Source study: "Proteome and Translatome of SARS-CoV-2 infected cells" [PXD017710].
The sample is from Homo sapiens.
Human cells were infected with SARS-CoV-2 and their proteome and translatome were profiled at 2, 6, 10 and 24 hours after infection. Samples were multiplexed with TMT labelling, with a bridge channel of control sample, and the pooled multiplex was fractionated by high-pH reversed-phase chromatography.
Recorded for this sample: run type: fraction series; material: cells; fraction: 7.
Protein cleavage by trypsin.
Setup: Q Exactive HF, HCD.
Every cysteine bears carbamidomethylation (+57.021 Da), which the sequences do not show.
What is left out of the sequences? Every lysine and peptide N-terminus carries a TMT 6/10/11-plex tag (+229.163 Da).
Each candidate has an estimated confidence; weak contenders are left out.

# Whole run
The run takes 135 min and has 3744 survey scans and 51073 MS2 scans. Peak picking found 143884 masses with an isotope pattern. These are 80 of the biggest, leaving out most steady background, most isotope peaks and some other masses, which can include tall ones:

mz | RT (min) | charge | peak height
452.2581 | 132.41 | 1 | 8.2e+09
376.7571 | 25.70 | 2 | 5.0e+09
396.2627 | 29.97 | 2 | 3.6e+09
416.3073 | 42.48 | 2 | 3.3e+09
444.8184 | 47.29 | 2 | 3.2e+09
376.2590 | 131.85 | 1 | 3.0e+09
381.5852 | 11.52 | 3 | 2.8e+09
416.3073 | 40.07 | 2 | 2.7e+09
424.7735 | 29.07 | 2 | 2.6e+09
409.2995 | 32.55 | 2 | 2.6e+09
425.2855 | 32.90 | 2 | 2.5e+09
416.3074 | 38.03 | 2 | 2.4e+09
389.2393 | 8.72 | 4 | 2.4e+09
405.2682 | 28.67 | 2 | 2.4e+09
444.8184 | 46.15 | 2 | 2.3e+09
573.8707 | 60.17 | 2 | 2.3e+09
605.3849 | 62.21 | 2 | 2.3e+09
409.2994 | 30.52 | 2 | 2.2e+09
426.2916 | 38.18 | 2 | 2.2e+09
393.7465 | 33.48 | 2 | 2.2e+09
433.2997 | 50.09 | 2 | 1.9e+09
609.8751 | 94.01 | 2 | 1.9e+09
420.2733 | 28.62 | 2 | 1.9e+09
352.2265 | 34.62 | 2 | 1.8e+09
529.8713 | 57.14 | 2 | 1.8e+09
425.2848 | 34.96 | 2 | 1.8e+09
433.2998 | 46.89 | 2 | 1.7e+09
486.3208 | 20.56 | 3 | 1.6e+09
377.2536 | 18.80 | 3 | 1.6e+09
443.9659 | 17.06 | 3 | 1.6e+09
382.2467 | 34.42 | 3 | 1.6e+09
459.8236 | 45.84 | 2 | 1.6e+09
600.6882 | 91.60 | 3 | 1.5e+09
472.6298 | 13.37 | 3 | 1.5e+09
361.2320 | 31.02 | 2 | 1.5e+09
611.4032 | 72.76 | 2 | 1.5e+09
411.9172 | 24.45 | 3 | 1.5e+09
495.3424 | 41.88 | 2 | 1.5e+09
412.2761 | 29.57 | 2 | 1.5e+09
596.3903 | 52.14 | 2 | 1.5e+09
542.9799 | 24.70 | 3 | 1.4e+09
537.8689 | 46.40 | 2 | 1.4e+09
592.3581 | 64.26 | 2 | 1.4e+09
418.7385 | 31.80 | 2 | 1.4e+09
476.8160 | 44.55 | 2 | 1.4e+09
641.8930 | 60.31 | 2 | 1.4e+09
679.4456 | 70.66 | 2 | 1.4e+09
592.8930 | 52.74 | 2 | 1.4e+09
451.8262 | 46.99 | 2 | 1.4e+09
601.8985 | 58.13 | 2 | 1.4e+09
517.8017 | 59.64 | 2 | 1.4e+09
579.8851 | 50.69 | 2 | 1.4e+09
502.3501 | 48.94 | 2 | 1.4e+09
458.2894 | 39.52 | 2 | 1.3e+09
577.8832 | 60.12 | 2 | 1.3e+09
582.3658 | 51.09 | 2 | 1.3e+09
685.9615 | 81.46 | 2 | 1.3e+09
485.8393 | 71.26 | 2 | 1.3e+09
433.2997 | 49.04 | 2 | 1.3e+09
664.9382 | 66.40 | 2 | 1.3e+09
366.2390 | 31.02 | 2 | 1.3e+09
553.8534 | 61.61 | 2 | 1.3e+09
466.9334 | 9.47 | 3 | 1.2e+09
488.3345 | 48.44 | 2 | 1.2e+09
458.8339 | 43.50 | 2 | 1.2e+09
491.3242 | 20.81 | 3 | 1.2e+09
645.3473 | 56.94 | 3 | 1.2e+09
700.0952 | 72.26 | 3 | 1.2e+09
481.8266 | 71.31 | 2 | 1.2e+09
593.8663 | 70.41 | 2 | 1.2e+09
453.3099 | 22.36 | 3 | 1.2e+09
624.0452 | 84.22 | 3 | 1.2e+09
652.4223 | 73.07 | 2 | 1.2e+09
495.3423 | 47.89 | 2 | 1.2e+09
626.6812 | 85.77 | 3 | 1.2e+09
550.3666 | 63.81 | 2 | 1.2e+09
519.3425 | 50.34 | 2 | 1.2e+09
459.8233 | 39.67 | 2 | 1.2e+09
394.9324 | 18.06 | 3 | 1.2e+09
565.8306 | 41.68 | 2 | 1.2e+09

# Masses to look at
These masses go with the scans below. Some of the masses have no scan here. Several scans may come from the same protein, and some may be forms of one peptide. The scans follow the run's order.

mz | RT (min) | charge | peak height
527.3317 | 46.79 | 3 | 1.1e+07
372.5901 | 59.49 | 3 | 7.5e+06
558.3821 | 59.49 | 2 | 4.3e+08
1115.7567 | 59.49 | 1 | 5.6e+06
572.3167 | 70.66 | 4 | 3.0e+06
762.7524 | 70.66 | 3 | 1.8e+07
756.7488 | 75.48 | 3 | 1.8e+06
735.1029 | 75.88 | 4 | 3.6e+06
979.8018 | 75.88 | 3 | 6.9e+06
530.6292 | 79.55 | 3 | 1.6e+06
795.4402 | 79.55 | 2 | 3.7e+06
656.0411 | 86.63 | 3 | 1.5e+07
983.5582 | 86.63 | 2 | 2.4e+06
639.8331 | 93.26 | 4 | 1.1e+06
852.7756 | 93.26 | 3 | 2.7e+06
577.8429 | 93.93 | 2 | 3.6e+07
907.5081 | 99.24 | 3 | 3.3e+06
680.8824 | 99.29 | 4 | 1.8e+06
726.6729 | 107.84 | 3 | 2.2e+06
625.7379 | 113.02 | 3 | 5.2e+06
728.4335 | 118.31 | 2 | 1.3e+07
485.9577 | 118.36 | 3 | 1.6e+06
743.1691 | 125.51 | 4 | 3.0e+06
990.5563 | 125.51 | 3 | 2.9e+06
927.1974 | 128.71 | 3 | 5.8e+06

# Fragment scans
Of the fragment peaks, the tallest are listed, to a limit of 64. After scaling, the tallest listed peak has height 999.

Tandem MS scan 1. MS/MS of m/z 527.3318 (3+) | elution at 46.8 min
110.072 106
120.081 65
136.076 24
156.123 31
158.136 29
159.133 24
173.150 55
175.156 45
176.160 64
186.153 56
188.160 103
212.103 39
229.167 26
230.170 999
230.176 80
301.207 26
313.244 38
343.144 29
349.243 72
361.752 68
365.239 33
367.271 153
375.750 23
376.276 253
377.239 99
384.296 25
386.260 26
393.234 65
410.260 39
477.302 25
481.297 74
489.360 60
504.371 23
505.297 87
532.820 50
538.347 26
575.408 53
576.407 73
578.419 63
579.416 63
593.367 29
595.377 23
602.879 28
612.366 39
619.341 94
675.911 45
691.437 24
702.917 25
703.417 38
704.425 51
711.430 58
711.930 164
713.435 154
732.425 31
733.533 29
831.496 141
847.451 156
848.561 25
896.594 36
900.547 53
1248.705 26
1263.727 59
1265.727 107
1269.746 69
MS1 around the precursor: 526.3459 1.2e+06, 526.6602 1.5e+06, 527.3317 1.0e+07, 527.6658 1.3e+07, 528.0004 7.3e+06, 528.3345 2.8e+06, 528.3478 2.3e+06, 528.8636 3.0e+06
Fragment assignments: y1+ +K = 376.276; y2+ +K = 733.533; y2++ = 367.271; y3+ +D = 848.561; y5++ +NL = 538.347; b1+ +F = 377.239; b2+ +Q = 505.297; b3+ +N = 619.341; b4+ +L = 732.425; b5+ +D = 847.451; y6-H2O++ = 593.367; a1+ = 349.243; a2+ = 477.302; a4+ = 704.425; Imm-F = 120.081; tag ion = 230.170
First choice: FQNLDKK (99%)

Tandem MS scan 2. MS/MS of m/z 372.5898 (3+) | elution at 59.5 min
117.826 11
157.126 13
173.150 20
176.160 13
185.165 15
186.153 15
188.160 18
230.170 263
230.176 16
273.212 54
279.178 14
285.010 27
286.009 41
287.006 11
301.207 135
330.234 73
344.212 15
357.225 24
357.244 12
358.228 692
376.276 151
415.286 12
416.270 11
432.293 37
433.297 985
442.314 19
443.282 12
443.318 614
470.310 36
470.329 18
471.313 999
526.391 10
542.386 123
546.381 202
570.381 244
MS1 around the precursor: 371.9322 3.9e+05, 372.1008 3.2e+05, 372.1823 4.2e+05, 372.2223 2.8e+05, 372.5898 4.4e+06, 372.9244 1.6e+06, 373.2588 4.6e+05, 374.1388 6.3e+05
Fragment assignments: y1+ +K = 376.276; y2+ +G = 433.297; y3+ +I = 546.381; b1+ +A = 301.207; b2+ +G = 358.228; b3+ +L = 471.313; b4+ +V = 570.381; y2-H2O+ = 415.286; y2-NH3+ = 416.270; a1+ = 273.212; a2+ = 330.234; a3+ = 443.318; a4+ = 542.386; tag ion = 230.170
First choice: AGLVIGK (99%)

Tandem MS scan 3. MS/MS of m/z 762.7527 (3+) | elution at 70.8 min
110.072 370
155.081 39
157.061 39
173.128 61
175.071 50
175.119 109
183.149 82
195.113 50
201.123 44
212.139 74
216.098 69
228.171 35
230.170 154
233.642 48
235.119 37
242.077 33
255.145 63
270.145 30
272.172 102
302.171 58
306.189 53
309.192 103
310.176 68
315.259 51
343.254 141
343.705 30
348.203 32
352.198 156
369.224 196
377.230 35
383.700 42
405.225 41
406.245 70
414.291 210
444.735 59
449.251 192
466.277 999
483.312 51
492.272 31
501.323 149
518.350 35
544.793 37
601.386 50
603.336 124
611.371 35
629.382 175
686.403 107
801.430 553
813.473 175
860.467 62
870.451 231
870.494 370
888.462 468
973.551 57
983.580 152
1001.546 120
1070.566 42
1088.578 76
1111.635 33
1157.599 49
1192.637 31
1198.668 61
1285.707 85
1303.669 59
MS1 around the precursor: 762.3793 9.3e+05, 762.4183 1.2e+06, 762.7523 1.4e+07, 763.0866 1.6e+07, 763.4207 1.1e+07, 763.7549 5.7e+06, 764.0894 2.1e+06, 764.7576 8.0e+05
Fragment assignments: y1+ +R = 175.119; y2+ +P = 272.172; y3+ +P = 369.224; y4+ +P = 466.277; y4++ = 233.642; y5+ +H = 603.336; y5++ = 302.171; y7+ +PI = 813.473; y8+ +G = 870.494; y9+ +L = 983.580; y10+ +Q = 1111.635; y11+ +S = 1198.668; y12+ +S = 1285.707; b1+ +L = 343.254; b2+ +A = 414.291; b3+ +S = 501.323; b4+ +Q = 629.382; b5+ +G = 686.403; b6+ +D = 801.430; b7+ +S = 888.462; b8+ +I = 1001.546; b9+ +S = 1088.578; b11+ +SQ = 1303.669; y2-NH3+ = 255.145; y3-NH3+ = 352.198; y4-NH3+ = 449.251; b3-H2O+ = 483.312; b4-H2O+ = 611.371; b7-H2O+ = 870.451; b9-H2O+ = 1070.566; b10-H2O+ = 1157.599; a1+ = 315.259; a4+ = 601.386; a7+ = 860.467; a8+ = 973.551; int(GP) = 155.081; int(SS-H2O) = 157.061; int(SI-CO) = 173.128; int(SS) = 175.071; int(PP) = 195.113; int(SI) = 201.123; int(SQ) = 216.098; int(HP) = 235.119; int(PIH) = 348.203; int(GPIH) = 405.225; Imm-H = 110.072; tag ion = 230.170
First choice: LASQGDSISSQLGPIHPPPR (99%)

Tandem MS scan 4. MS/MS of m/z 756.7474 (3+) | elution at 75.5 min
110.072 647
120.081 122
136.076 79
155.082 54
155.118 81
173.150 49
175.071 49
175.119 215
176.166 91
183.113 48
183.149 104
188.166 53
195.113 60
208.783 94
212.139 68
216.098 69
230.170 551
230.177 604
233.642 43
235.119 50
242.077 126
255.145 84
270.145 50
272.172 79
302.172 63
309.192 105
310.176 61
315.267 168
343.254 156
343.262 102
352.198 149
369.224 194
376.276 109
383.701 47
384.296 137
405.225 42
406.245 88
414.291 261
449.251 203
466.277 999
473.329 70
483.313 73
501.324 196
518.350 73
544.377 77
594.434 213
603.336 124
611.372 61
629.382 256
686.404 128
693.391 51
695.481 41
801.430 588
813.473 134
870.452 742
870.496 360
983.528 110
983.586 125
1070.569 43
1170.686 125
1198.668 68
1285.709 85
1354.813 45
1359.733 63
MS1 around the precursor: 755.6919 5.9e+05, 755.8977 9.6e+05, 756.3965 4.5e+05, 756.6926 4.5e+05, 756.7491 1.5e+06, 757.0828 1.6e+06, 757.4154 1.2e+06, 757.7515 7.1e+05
Relative to scan 3, the neutral mass is about 18.02 Da lighter. The peaks in common include scan 3's y4++, y5+, y5++, y7+, y8+, y9+, y11+ and y12+. Shifted by that mass: scan 3's b7+ to 870.452, b8+ to 983.528, b9+ to 1070.569.
Fragment assignments: y1+ +R = 175.119; y2+ +P = 272.172; y3+ +P = 369.224; y4+ +P = 466.277; y4++ = 233.642; y5+ +H = 603.336; y5++ = 302.172; y7+ +PI = 813.473; y8+ +G = 870.496; y9+ +L = 983.586; y11+ +SQ = 1198.668; y12+ +S = 1285.709; b1+ +L = 343.254; b2+ +A = 414.291; b3+ +S = 501.324; b4+ +Q = 629.382; b5+ +G = 686.404; b6+ +D = 801.430; b7+ +S(-h2o) = 870.452; b8+ +I = 983.528; b9+ +S = 1070.569; y2-NH3+ = 255.145; y3-NH3+ = 352.198; y4-NH3+ = 449.251; b3-H2O+ = 483.313; b4-H2O+ = 611.372; a3+ = 473.329; int(GP) = 155.082; int(S(-h2o)I-CO) = 155.118; int(SS) = 175.071; int(S(-h2o)I) = 183.113; int(PP) = 195.113; int(SQ) = 216.098; int(HP) = 235.119; int(GDS(-h2o)) = 242.077; int(S(-h2o)IS) = 270.145; int(GPIH) = 405.225; Imm-H = 110.072; tag ion = 230.170
First choice: LASQGDS(-h2o)ISSQLGPIHPPPR (85%)

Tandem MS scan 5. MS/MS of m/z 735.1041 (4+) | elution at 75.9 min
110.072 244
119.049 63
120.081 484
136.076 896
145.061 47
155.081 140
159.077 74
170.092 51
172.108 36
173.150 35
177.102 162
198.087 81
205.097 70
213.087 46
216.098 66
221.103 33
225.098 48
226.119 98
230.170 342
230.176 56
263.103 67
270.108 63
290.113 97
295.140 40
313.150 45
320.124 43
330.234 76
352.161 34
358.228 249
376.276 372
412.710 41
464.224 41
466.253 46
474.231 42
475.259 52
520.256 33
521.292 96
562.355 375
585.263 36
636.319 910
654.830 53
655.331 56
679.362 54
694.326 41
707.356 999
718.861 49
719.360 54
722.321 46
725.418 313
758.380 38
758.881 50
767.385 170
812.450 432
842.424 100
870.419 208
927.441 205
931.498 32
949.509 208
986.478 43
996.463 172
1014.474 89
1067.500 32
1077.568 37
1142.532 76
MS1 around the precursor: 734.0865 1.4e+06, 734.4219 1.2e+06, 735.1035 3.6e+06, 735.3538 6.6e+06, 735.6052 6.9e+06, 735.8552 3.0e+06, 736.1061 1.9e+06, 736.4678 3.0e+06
Fragment assignments: y1+ +K = 376.276; y2+ +W = 562.355; y3+ +Y = 725.418; y4+ +S = 812.450; y5+ +H = 949.509; y5++ = 475.259; y6+ +Q = 1077.568; y9++ +SGS = 654.830; y11++ +GA = 718.861; y12++ +P = 767.385; b1+ +Q = 358.228; b2+ +Y = 521.292; b3+ +D = 636.319; b4+ +A = 707.356; b5+ +Y = 870.419; b6+ +G = 927.441; b7+ +S = 1014.474; b9+ +AG = 1142.532; y5-H2O+ = 931.498; y5-H2O++ = 466.253; y12-H2O++ = 758.380; b7-H2O+ = 996.463; b8-H2O+ = 1067.500; a1+ = 330.234; a4+ = 679.362; a5+ = 842.424; a7+ = 986.478; int(GS) = 145.061; int(PG) = 155.081; int(SA) = 159.077; int(GF-CO) = 177.102; int(SQ-H2O) = 198.087; int(GF) = 205.097; int(DP) = 213.087; int(SQ) = 216.098; int(HS) = 225.098; int(PGA) = 226.119; int(FD) = 263.103; int(DPG) = 270.108; int(PGAS) = 313.150; int(GFD) = 320.124; Imm-H = 110.072; Imm-F = 120.081; Imm-Y = 136.076; tag ion = 230.170; y9++ iso1 = 655.331; y11++ iso1 = 719.360; y12-H2O++ iso1 = 758.881
First choice: QYDAYGSAGFDPGASGSQHSYWK (99%)

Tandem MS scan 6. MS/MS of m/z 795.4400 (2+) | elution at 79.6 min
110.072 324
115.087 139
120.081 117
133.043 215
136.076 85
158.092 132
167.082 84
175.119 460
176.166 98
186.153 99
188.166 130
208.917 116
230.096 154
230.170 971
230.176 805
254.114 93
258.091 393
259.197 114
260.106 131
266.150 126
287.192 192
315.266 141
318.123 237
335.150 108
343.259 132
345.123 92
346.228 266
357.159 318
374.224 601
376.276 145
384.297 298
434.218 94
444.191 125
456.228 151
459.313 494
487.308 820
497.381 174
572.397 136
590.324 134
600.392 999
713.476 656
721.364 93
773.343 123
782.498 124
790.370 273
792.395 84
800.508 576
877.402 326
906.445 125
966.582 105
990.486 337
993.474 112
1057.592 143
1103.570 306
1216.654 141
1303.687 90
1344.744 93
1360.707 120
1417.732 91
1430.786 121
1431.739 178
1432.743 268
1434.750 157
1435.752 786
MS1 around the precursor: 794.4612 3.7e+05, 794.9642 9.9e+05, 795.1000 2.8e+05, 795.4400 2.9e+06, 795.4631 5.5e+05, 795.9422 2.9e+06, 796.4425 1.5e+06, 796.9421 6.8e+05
Fragment assignments: y1+ +R = 175.119; y2+ +C = 335.150; y3+ +V = 434.218; y6+ +PCV = 790.370; y7+ +S = 877.402; y8+ +I = 990.486; y9+ +I = 1103.570; y10+ +I = 1216.654; y11+ +S = 1303.687; b1+ +G = 287.192; b2+ +S = 374.224; b3+ +I = 487.308; b4+ +I = 600.392; b5+ +I = 713.476; b6+ +S = 800.508; b8+ +PC = 1057.592; y1-NH3+ = 158.092; y2-NH3+ = 318.123; y6-NH3+ = 773.343; b6-H2O+ = 782.498; a1+ = 259.197; a2+ = 346.228; a3+ = 459.313; a4+ = 572.397; int(PC-CO) = 230.096; int(PC) = 258.091; int(CV) = 260.106; int(SPC) = 345.123; int(PCV) = 357.159; int(SPCV) = 444.191; int(PCVV) = 456.228; Imm-C(cam) = 133.043; tag ion = 230.170
First choice: GSIIISPCVVCR (99%)

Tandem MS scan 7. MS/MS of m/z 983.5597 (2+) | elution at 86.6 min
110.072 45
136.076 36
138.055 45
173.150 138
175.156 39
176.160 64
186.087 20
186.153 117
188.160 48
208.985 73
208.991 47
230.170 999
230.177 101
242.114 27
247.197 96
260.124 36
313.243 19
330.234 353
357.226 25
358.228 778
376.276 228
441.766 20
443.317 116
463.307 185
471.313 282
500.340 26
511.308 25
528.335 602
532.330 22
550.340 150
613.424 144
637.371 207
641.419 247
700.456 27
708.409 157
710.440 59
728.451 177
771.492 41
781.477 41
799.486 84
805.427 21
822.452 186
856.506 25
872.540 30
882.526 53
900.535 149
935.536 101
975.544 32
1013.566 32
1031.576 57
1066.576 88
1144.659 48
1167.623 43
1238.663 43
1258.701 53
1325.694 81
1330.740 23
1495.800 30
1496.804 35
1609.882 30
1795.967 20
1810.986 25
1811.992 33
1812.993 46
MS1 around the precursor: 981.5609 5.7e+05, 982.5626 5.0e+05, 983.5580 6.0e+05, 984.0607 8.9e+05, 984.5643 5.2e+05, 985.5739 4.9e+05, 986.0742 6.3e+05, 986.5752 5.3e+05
Fragment assignments: y1+ +K = 376.276; y2+ +S = 463.307; y3+ +S = 550.340; y4+ +S = 637.371; y5+ +A = 708.409; y6+ +N = 822.452; y7+ +L = 935.536; y8+ +M = 1066.576; y9+ +T = 1167.623; y10+ +A = 1238.663; y11+ +S = 1325.694; y13+ +GI = 1495.800; b1+ +Q = 358.228; b2+ +L = 471.313; b3+ +G = 528.335; b4+ +I = 641.419; b5+ +S = 728.451; b6+ +A = 799.486; b7+ +T = 900.535; b8+ +M = 1031.576; b9+ +L = 1144.659; b10+ +N = 1258.701; y3-H2O+ = 532.330; y6-NH3+ = 805.427; b3-NH3+ = 511.308; b5-H2O+ = 710.440; b6-H2O+ = 781.477; b7-H2O+ = 882.526; b8-H2O+ = 1013.566; a1+ = 330.234; a2+ = 443.317; a3+ = 500.340; a4+ = 613.424; a5+ = 700.456; a6+ = 771.492; a7+ = 872.540; int(NA) = 186.087; int(SAT-H2O) = 242.114; int(SAT) = 260.124; tag ion = 230.170; y13+ iso1 = 1496.804
First choice: QLGISATMLNASSSK (99%)

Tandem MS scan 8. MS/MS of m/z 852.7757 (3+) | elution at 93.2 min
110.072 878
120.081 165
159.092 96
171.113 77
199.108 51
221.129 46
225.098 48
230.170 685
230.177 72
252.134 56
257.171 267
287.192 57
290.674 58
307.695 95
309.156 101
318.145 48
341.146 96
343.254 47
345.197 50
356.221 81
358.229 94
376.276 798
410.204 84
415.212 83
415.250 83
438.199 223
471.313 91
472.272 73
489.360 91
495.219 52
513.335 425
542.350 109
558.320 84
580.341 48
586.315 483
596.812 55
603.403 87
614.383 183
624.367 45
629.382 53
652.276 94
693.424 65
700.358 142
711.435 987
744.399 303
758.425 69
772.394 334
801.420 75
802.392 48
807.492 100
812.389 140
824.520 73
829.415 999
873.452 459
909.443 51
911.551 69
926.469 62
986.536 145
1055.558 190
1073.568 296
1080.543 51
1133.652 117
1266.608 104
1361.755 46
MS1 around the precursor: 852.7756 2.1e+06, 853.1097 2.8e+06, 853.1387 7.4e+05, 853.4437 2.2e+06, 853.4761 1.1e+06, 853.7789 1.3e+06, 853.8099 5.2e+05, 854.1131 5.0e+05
Fragment assignments: y1+ +K = 376.276; y2+ +H = 513.335; y2++ = 257.171; y3+ +T = 614.383; y3++ = 307.695; y4+ +P = 711.435; y4++ = 356.221; y5+ +I = 824.520; y6+ +S = 911.551; y8++ +TF = 580.341; b1+ +G = 287.192; b2+ +Q = 415.250; b3+ +G = 472.272; b4+ +N = 586.315; b5+ +W = 772.394; b6+ +G = 829.415; b7+ +P = 926.469; b9+ +PG = 1080.543; b11+ +GE = 1266.608; y4-H2O+ = 693.424; y5-NH3+ = 807.492; b6-NH3+ = 812.389; b7-NH3+ = 909.443; a4+ = 558.320; a5+ = 744.399; a6+ = 801.420; int(PT-CO) = 171.113; int(PT) = 199.108; int(GPP) = 252.134; int(GPPG) = 309.156; int(PGGE) = 341.146; int(PPGGE) = 438.199; Imm-H = 110.072; Imm-F = 120.081; Imm-W = 159.092; tag ion = 230.170
First choice: GQGNWGPPGGEMTFSIPTHK (99%)
Another precursor seems to contribute: QLASEDISHITPTQGFNIK (3+, m/z 853.14): b2+ = 471.313; y2+ = 489.360; b3+ = 542.350; y3+ = 603.403; b4+ = 629.382; b5+ = 758.425; b6+ = 873.452; b7+ = 986.536; b8+ = 1073.568; y8+ = 1133.652

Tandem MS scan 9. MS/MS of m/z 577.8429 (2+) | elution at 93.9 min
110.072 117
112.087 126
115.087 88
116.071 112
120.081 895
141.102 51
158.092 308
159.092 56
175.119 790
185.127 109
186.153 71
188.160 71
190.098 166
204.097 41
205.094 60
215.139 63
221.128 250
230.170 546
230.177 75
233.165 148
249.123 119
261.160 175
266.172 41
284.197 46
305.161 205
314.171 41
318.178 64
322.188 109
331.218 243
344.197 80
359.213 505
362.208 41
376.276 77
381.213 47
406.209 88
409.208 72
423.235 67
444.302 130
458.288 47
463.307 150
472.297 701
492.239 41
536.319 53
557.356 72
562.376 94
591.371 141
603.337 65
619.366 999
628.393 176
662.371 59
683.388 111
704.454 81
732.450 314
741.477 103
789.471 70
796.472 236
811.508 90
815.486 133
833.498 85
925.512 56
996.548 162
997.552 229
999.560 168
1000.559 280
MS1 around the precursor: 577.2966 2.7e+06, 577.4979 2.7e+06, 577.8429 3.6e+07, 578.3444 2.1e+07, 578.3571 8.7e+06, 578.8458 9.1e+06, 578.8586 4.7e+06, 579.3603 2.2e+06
Fragment assignments: y1+ +R = 175.119; y2+ +F = 322.188; y3+ +T = 423.235; y4+ +I = 536.319; y5+ +F = 683.388; y6+ +I = 796.472; b1+ +E = 359.213; b2+ +I = 472.297; b3+ +F = 619.366; b4+ +I = 732.450; b5+ +T = 833.498; y1-NH3+ = 158.092; y2-NH3+ = 305.161; y3-NH3+ = 406.209; b5-H2O+ = 815.486; a1+ = 331.218; a2+ = 444.302; a3+ = 591.371; a4+ = 704.454; int(IT) = 215.139; int(TF-CO) = 221.128; int(IF-CO) = 233.165; int(TF) = 249.123; int(IF) = 261.160; int(FIT-H2O) = 344.197; int(FIT) = 362.208; Imm-R-NH3 = 112.087; Imm-F = 120.081; tag ion = 230.170
First choice: EIFITFR (99%)

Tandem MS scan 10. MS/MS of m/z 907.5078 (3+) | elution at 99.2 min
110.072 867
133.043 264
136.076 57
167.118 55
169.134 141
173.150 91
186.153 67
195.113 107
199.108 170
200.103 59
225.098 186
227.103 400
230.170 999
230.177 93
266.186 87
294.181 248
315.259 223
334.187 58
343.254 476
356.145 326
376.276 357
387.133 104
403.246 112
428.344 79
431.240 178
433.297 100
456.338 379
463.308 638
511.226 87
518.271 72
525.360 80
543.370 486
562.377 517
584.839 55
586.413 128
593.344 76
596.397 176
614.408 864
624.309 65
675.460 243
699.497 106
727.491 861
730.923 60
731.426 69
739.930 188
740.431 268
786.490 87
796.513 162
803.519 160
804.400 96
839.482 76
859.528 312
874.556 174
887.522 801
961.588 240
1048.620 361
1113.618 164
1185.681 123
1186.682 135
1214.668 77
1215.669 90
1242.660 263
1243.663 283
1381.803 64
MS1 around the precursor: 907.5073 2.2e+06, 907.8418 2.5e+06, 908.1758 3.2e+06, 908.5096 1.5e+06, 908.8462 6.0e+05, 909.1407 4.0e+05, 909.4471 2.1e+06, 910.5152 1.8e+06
Fragment assignments: y1+ +K = 376.276; y2+ +S = 463.308; y3+ +V = 562.377; y4+ +I = 675.460; y5+ +Q = 803.519; y6+ +A = 874.556; y7+ +S = 961.588; y8+ +S = 1048.620; y9+ +H = 1185.681; y9++ = 593.344; y11+ +PV = 1381.803; y12++ +P = 739.930; b1+ +L = 343.254; b2+ +L = 456.338; b3+ +S = 543.370; b4+ +A = 614.408; b5+ +L = 727.491; b6+ +C = 887.522; b8+ +PE = 1113.618; b9+ +E = 1242.660; y5-NH3+ = 786.490; y12-H2O++ = 730.923; b3-H2O+ = 525.360; b4-H2O+ = 596.397; a1+ = 315.259; a2+ = 428.344; a4+ = 586.413; a5+ = 699.497; a6+ = 859.528; a9+ = 1214.668; int(PP-CO) = 167.118; int(PP) = 195.113; int(PE-CO) = 199.108; int(AQ) = 200.103; int(HS) = 225.098; int(PE) = 227.103; int(PPV) = 294.181; int(PVH) = 334.187; int(PEE) = 356.145; int(CPE) = 387.133; int(PPVH) = 431.240; int(PPVHS) = 518.271; Imm-H = 110.072; Imm-C(cam) = 133.043; tag ion = 230.170; y12-H2O++ iso1 = 731.426; y12++ iso1 = 740.431; y9+ iso1 = 1186.682; a9+ iso1 = 1215.669; b9+ iso1 = 1243.663
First choice: LLSALCPEEPPVHSSAQIVSK (99%)

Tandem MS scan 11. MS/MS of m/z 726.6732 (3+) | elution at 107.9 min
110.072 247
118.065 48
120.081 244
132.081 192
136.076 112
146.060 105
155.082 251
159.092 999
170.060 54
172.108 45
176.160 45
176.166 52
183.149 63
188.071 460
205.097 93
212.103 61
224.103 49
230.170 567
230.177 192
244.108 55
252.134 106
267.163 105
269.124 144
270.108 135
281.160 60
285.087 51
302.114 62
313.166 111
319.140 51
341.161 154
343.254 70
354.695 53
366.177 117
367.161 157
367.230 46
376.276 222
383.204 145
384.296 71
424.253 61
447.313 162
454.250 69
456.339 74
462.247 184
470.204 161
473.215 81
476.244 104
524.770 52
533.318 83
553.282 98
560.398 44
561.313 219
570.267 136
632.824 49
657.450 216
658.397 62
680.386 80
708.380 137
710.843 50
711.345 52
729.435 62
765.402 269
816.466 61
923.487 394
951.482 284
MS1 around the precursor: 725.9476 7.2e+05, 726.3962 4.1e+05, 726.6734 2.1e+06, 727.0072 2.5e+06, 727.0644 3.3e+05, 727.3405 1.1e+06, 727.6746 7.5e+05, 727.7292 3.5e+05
Fragment assignments: y1+ +W = 205.097; y2+ +N = 319.140; y4+ +PG = 473.215; y5+ +P = 570.267; b1+ +H = 367.230; b2+ +G = 424.253; b3+ +H = 561.313; b3++ = 281.160; b4+ +F = 708.380; b4++ = 354.695; b5+ +G = 765.402; b5++ = 383.204; b6+ +W = 951.482; b6++ = 476.244; b7++ +P = 524.770; b8++ +G = 553.282; b10++ +WE = 710.843; y2-NH3+ = 302.114; a3+ = 533.318; a4+ = 680.386; a6+ = 923.487; int(GPP) = 252.134; int(PGN) = 269.124; int(GWP) = 341.161; int(PPGN) = 366.177; int(PGWE) = 470.204; Imm-H = 110.072; Imm-F = 120.081; Imm-W = 159.092; tag ion = 230.170; b10++ iso1 = 711.345
First choice: HGHFGWPGWEMGPPGNW (99%)

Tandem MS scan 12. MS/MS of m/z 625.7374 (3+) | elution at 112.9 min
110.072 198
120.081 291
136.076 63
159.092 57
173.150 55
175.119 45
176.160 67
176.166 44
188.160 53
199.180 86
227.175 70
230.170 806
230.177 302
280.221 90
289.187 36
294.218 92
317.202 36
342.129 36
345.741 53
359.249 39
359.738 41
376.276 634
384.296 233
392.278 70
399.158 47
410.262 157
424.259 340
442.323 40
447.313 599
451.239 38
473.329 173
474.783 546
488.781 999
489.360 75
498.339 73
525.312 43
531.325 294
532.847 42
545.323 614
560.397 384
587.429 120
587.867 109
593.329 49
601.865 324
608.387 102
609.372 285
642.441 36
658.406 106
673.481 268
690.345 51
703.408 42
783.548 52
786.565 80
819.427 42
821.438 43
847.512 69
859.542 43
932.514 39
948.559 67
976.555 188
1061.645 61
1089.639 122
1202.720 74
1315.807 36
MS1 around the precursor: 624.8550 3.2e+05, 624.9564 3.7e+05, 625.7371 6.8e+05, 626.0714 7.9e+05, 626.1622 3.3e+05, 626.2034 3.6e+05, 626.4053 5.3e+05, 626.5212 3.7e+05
Fragment assignments: y1+ +K = 376.276; y2+ +A = 447.313; y3+ +L = 560.397; y4+ +L = 673.481; y5+ +L = 786.565; b1+ +K = 587.429; b1++ = 294.218; b2++ +M = 359.738; b3+ +E = 847.512; b3++ = 424.259; b4+ +E = 976.555; b4++ = 488.781; b5+ +L = 1089.639; b5++ = 545.323; b6+ +L = 1202.720; b6++ = 601.865; b7+ +L = 1315.807; b7++ = 658.406; y1-NH3+ = 359.249; a4+ = 948.559; a5+ = 1061.645; int(LL-CO) = 199.180; int(LL) = 227.175; tag ion = 230.170
First choice: KMEELLLLAK (99%)

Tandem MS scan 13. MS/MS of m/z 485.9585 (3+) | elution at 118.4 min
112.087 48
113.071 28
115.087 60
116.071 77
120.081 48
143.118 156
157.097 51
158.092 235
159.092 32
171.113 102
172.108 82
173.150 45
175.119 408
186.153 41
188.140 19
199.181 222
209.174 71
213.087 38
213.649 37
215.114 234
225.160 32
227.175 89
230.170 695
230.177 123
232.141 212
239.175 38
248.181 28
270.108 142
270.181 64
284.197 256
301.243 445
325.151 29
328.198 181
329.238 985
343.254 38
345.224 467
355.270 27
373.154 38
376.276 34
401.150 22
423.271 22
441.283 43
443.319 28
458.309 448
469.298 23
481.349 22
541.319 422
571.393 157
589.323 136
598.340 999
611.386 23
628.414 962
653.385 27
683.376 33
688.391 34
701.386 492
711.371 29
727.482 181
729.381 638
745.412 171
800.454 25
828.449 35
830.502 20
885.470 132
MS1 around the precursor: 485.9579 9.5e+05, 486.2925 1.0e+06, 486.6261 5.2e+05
Fragment assignments: y1+ +R = 175.119; y2+ +G = 232.141; y3+ +I = 345.224; y4+ +I = 458.309; y5+ +L = 571.393; y6+ +G = 628.414; y7+ +V = 727.482; b1+ +V = 329.238; b3+ +PD = 541.319; b4+ +G = 598.340; b5+ +M = 729.381; b6+ +V = 828.449; b7+ +G = 885.470; y1-NH3+ = 158.092; y2-NH3+ = 215.114; y3-NH3+ = 328.198; y4-NH3+ = 441.283; y6-NH3+ = 611.386; b5-H2O+ = 711.371; a1+ = 301.243; a5+ = 701.386; a6+ = 800.454; int(GL-CO) = 143.118; int(VG) = 157.097; int(GL) = 171.113; int(LI-CO) = 199.181; int(PD) = 213.087; int(LI) = 227.175; int(PDG) = 270.108; int(VGL) = 270.181; int(GLI) = 284.197; int(PDGM) = 401.150; Imm-R-NH3 = 112.087; tag ion = 230.170
First choice: VPDGMVGLIIGR (99%)

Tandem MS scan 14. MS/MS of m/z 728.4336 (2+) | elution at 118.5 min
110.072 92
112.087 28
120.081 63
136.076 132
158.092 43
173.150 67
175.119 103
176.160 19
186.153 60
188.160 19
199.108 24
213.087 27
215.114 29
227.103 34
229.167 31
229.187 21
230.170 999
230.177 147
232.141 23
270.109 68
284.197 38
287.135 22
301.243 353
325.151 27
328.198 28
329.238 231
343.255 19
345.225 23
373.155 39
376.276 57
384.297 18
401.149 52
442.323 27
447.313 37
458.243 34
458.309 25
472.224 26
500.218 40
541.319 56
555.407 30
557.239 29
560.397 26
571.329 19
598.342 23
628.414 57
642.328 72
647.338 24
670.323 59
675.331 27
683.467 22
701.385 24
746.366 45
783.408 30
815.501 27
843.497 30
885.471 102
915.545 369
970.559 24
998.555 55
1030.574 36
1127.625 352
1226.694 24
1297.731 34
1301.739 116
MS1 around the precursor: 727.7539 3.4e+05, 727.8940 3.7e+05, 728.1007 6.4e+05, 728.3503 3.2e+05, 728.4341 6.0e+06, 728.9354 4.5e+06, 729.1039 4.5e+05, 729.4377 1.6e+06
The same neutral mass as scan 13, at another charge and at about the same time. Shared peaks include that scan's b3+, b4+, b7+, y1+, y2+, y3+, y4+ and y6+.
Fragment assignments: y1+ +R = 175.119; y2+ +G = 232.141; y3+ +I = 345.225; y4+ +I = 458.309; y6+ +GL = 628.414; y9+ +GMV = 915.545; y10+ +D = 1030.574; y11+ +P = 1127.625; b1+ +V = 329.238; b3+ +PD = 541.319; b4+ +G = 598.342; b7+ +MVG = 885.471; b8+ +L = 998.555; y1-NH3+ = 158.092; y2-NH3+ = 215.114; y3-NH3+ = 328.198; a1+ = 301.243; a8+ = 970.559; int(PDG) = 270.109; int(GLI) = 284.197; int(PDGM) = 401.149; int(PDGMV) = 500.218; int(PDGMVG) = 557.239; Imm-R-NH3 = 112.087; tag ion = 230.170
First choice: VPDGMVGLIIGR (99%)

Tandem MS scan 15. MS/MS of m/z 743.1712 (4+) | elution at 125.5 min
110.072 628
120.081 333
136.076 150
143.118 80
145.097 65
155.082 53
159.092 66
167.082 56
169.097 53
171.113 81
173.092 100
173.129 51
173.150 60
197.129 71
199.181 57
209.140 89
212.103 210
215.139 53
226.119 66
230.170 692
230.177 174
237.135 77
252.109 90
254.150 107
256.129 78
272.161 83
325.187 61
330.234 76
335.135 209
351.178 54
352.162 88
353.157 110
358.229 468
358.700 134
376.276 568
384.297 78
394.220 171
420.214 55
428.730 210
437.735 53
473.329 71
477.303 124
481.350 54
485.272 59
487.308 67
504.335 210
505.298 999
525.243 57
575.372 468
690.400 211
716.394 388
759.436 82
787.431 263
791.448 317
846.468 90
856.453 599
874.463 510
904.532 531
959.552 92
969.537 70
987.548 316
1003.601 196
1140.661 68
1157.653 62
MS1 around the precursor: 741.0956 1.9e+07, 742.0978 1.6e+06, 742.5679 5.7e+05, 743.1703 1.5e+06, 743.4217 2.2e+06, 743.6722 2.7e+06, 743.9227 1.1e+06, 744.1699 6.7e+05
Fragment assignments: y1+ +K = 376.276; y2+ +Q = 504.335; y3+ +A = 575.372; y4+ +D = 690.400; y5+ +T = 791.448; y6+ +L = 904.532; y7+ +V = 1003.601; y8+ +H = 1140.661; b1+ +Q = 358.229; b2+ +F = 505.298; b4+ +PN = 716.394; b5+ +A = 787.431; b6+ +S = 874.463; b7+ +L = 987.548; b9+ +IG = 1157.653; y2-NH3+ = 487.308; b6-H2O+ = 856.453; b7-H2O+ = 969.537; a1+ = 330.234; a2+ = 477.303; a5+ = 759.436; a6+ = 846.468; a7+ = 959.552; int(IG-CO) = 143.118; int(TA-CO) = 145.097; int(TA-H2O) = 155.082; int(IG) = 171.113; int(TA) = 173.092; int(LT-H2O) = 197.129; int(HV-CO) = 209.140; int(PN) = 212.103; int(LT) = 215.139; int(HV) = 237.135; int(NH) = 252.109; int(ASL-H2O) = 254.150; int(ASL) = 272.161; int(NHV) = 351.178; int(TNH) = 353.157; Imm-H = 110.072; Imm-F = 120.081; tag ion = 230.170
First choice: QFPNASLIGLTATATNHVLTDAQK (99%)

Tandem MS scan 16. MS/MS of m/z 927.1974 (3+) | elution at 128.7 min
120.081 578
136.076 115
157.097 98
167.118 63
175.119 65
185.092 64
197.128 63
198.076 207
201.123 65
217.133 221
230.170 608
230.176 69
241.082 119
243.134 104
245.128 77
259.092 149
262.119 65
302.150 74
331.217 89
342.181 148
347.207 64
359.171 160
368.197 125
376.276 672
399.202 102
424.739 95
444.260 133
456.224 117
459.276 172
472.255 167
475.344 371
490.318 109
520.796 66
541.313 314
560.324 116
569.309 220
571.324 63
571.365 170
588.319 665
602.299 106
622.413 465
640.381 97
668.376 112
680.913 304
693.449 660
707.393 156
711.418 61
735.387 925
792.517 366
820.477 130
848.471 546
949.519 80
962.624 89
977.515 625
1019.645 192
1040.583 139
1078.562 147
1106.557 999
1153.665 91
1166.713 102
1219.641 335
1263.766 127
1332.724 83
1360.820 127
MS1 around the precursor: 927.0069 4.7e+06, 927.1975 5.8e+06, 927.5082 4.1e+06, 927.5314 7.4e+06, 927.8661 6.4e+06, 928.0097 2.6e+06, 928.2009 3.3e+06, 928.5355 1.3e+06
Fragment assignments: y1+ +K = 376.276; y2+ +V = 475.344; y3+ +F = 622.413; y4+ +A = 693.449; y5+ +V = 792.517; y7+ +GL = 962.624; y8+ +G = 1019.645; y9+ +F = 1166.713; y10+ +P = 1263.766; y11+ +P = 1360.820; y11++ = 680.913; b1+ +T = 331.217; b2+ +Q = 459.276; b3+ +E = 588.319; b4+ +F = 735.387; b5+ +I = 848.471; b6+ +E = 977.515; b7+ +E = 1106.557; b8+ +L = 1219.641; b9+ +L = 1332.724; a3+ = 560.324; a4+ = 707.393; a5+ = 820.477; a6+ = 949.519; a7+ = 1078.562; int(SP-CO) = 157.097; int(SP) = 185.092; int(LS) = 201.123; int(PF-CO) = 217.133; int(EE-H2O) = 241.082; int(IE) = 243.134; int(PF) = 245.128; int(EE) = 259.092; int(FGG) = 262.119; int(PFG) = 302.150; int(PPF) = 342.181; int(PFGG) = 359.171; int(PPFG) = 399.202; int(PPFGG) = 456.224; int(PFGGL) = 472.255; int(PPFGGL) = 569.309; int(PFGGLV) = 571.324; Imm-F = 120.081; tag ion = 230.170
First choice: TQEFIEELLSPPFGGLVAFVK (99%)

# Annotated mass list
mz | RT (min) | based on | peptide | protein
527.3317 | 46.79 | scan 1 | FQNLDKK | ARPC1B
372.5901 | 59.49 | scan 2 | AGLVIGK | KHSRP (or a close relative)
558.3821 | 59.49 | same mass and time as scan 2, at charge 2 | AGLVIGK | KHSRP (or a close relative)
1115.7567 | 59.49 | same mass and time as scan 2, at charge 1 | AGLVIGK | KHSRP (or a close relative)
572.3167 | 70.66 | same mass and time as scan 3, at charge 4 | LASQGDSISSQLGPIHPPPR | KHSRP
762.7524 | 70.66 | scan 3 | LASQGDSISSQLGPIHPPPR | KHSRP
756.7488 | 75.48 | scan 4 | LASQGDS(-h2o)ISSQLGPIHPPPR | KHSRP
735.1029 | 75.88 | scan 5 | QYDAYGSAGFDPGASGSQHSYWK | DNAJA3
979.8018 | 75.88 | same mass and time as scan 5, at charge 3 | QYDAYGSAGFDPGASGSQHSYWK | DNAJA3
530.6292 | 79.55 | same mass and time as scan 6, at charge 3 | GSIIISPCVVCR | DNAJA3
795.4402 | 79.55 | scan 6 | GSIIISPCVVCR | DNAJA3
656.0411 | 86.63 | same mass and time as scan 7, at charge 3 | QLGISATMLNASSSK | RECQL
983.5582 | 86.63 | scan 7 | QLGISATMLNASSSK | RECQL
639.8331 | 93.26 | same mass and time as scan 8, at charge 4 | GQGNWGPPGGEMTFSIPTHK | KHSRP
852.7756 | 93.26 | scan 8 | GQGNWGPPGGEMTFSIPTHK | KHSRP
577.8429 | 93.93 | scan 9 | EIFITFR | DNAJA3
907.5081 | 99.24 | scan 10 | LLSALCPEEPPVHSSAQIVSK | EIF2B3
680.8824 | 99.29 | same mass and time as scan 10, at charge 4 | LLSALCPEEPPVHSSAQIVSK | EIF2B3
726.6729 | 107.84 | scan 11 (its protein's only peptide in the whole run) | HGHFGWPGWEMGPPGNW | SQSTM1 (rests on one peptide)
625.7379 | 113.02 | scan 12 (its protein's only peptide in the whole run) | KMEELLLLAK | TMEM62 (rests on one peptide)
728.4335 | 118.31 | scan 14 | VPDGMVGLIIGR | KHSRP
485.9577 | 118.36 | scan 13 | VPDGMVGLIIGR | KHSRP
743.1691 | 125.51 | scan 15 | QFPNASLIGLTATATNHVLTDAQK | RECQL
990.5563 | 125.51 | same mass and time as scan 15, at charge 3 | QFPNASLIGLTATATNHVLTDAQK | RECQL
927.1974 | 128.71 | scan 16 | TQEFIEELLSPPFGGLVAFVK | VPS52

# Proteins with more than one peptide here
- Scans 2, 3, 4, 8, 13 and 14: 4 peptides of Far upstream element-binding protein 2 (KHSRP, Q92945). These scans cover residues 123-142, 151-162, 245-251 and 416-435 of its 711 residues. 1 of the peptides could also come from a close relative.
- Scans 5, 6 and 9: 3 peptides of DnaJ homolog subfamily A member 3, mitochondrial (DNAJA3, Q96EY1). These scans cover residues 153-175, 282-293 and 326-332 of its 480 residues.
- Scans 7 and 15: 2 peptides of ATP-dependent DNA helicase Q1 (RECQL, P46063). These scans cover residues 153-167 and 244-267 of its 649 residues.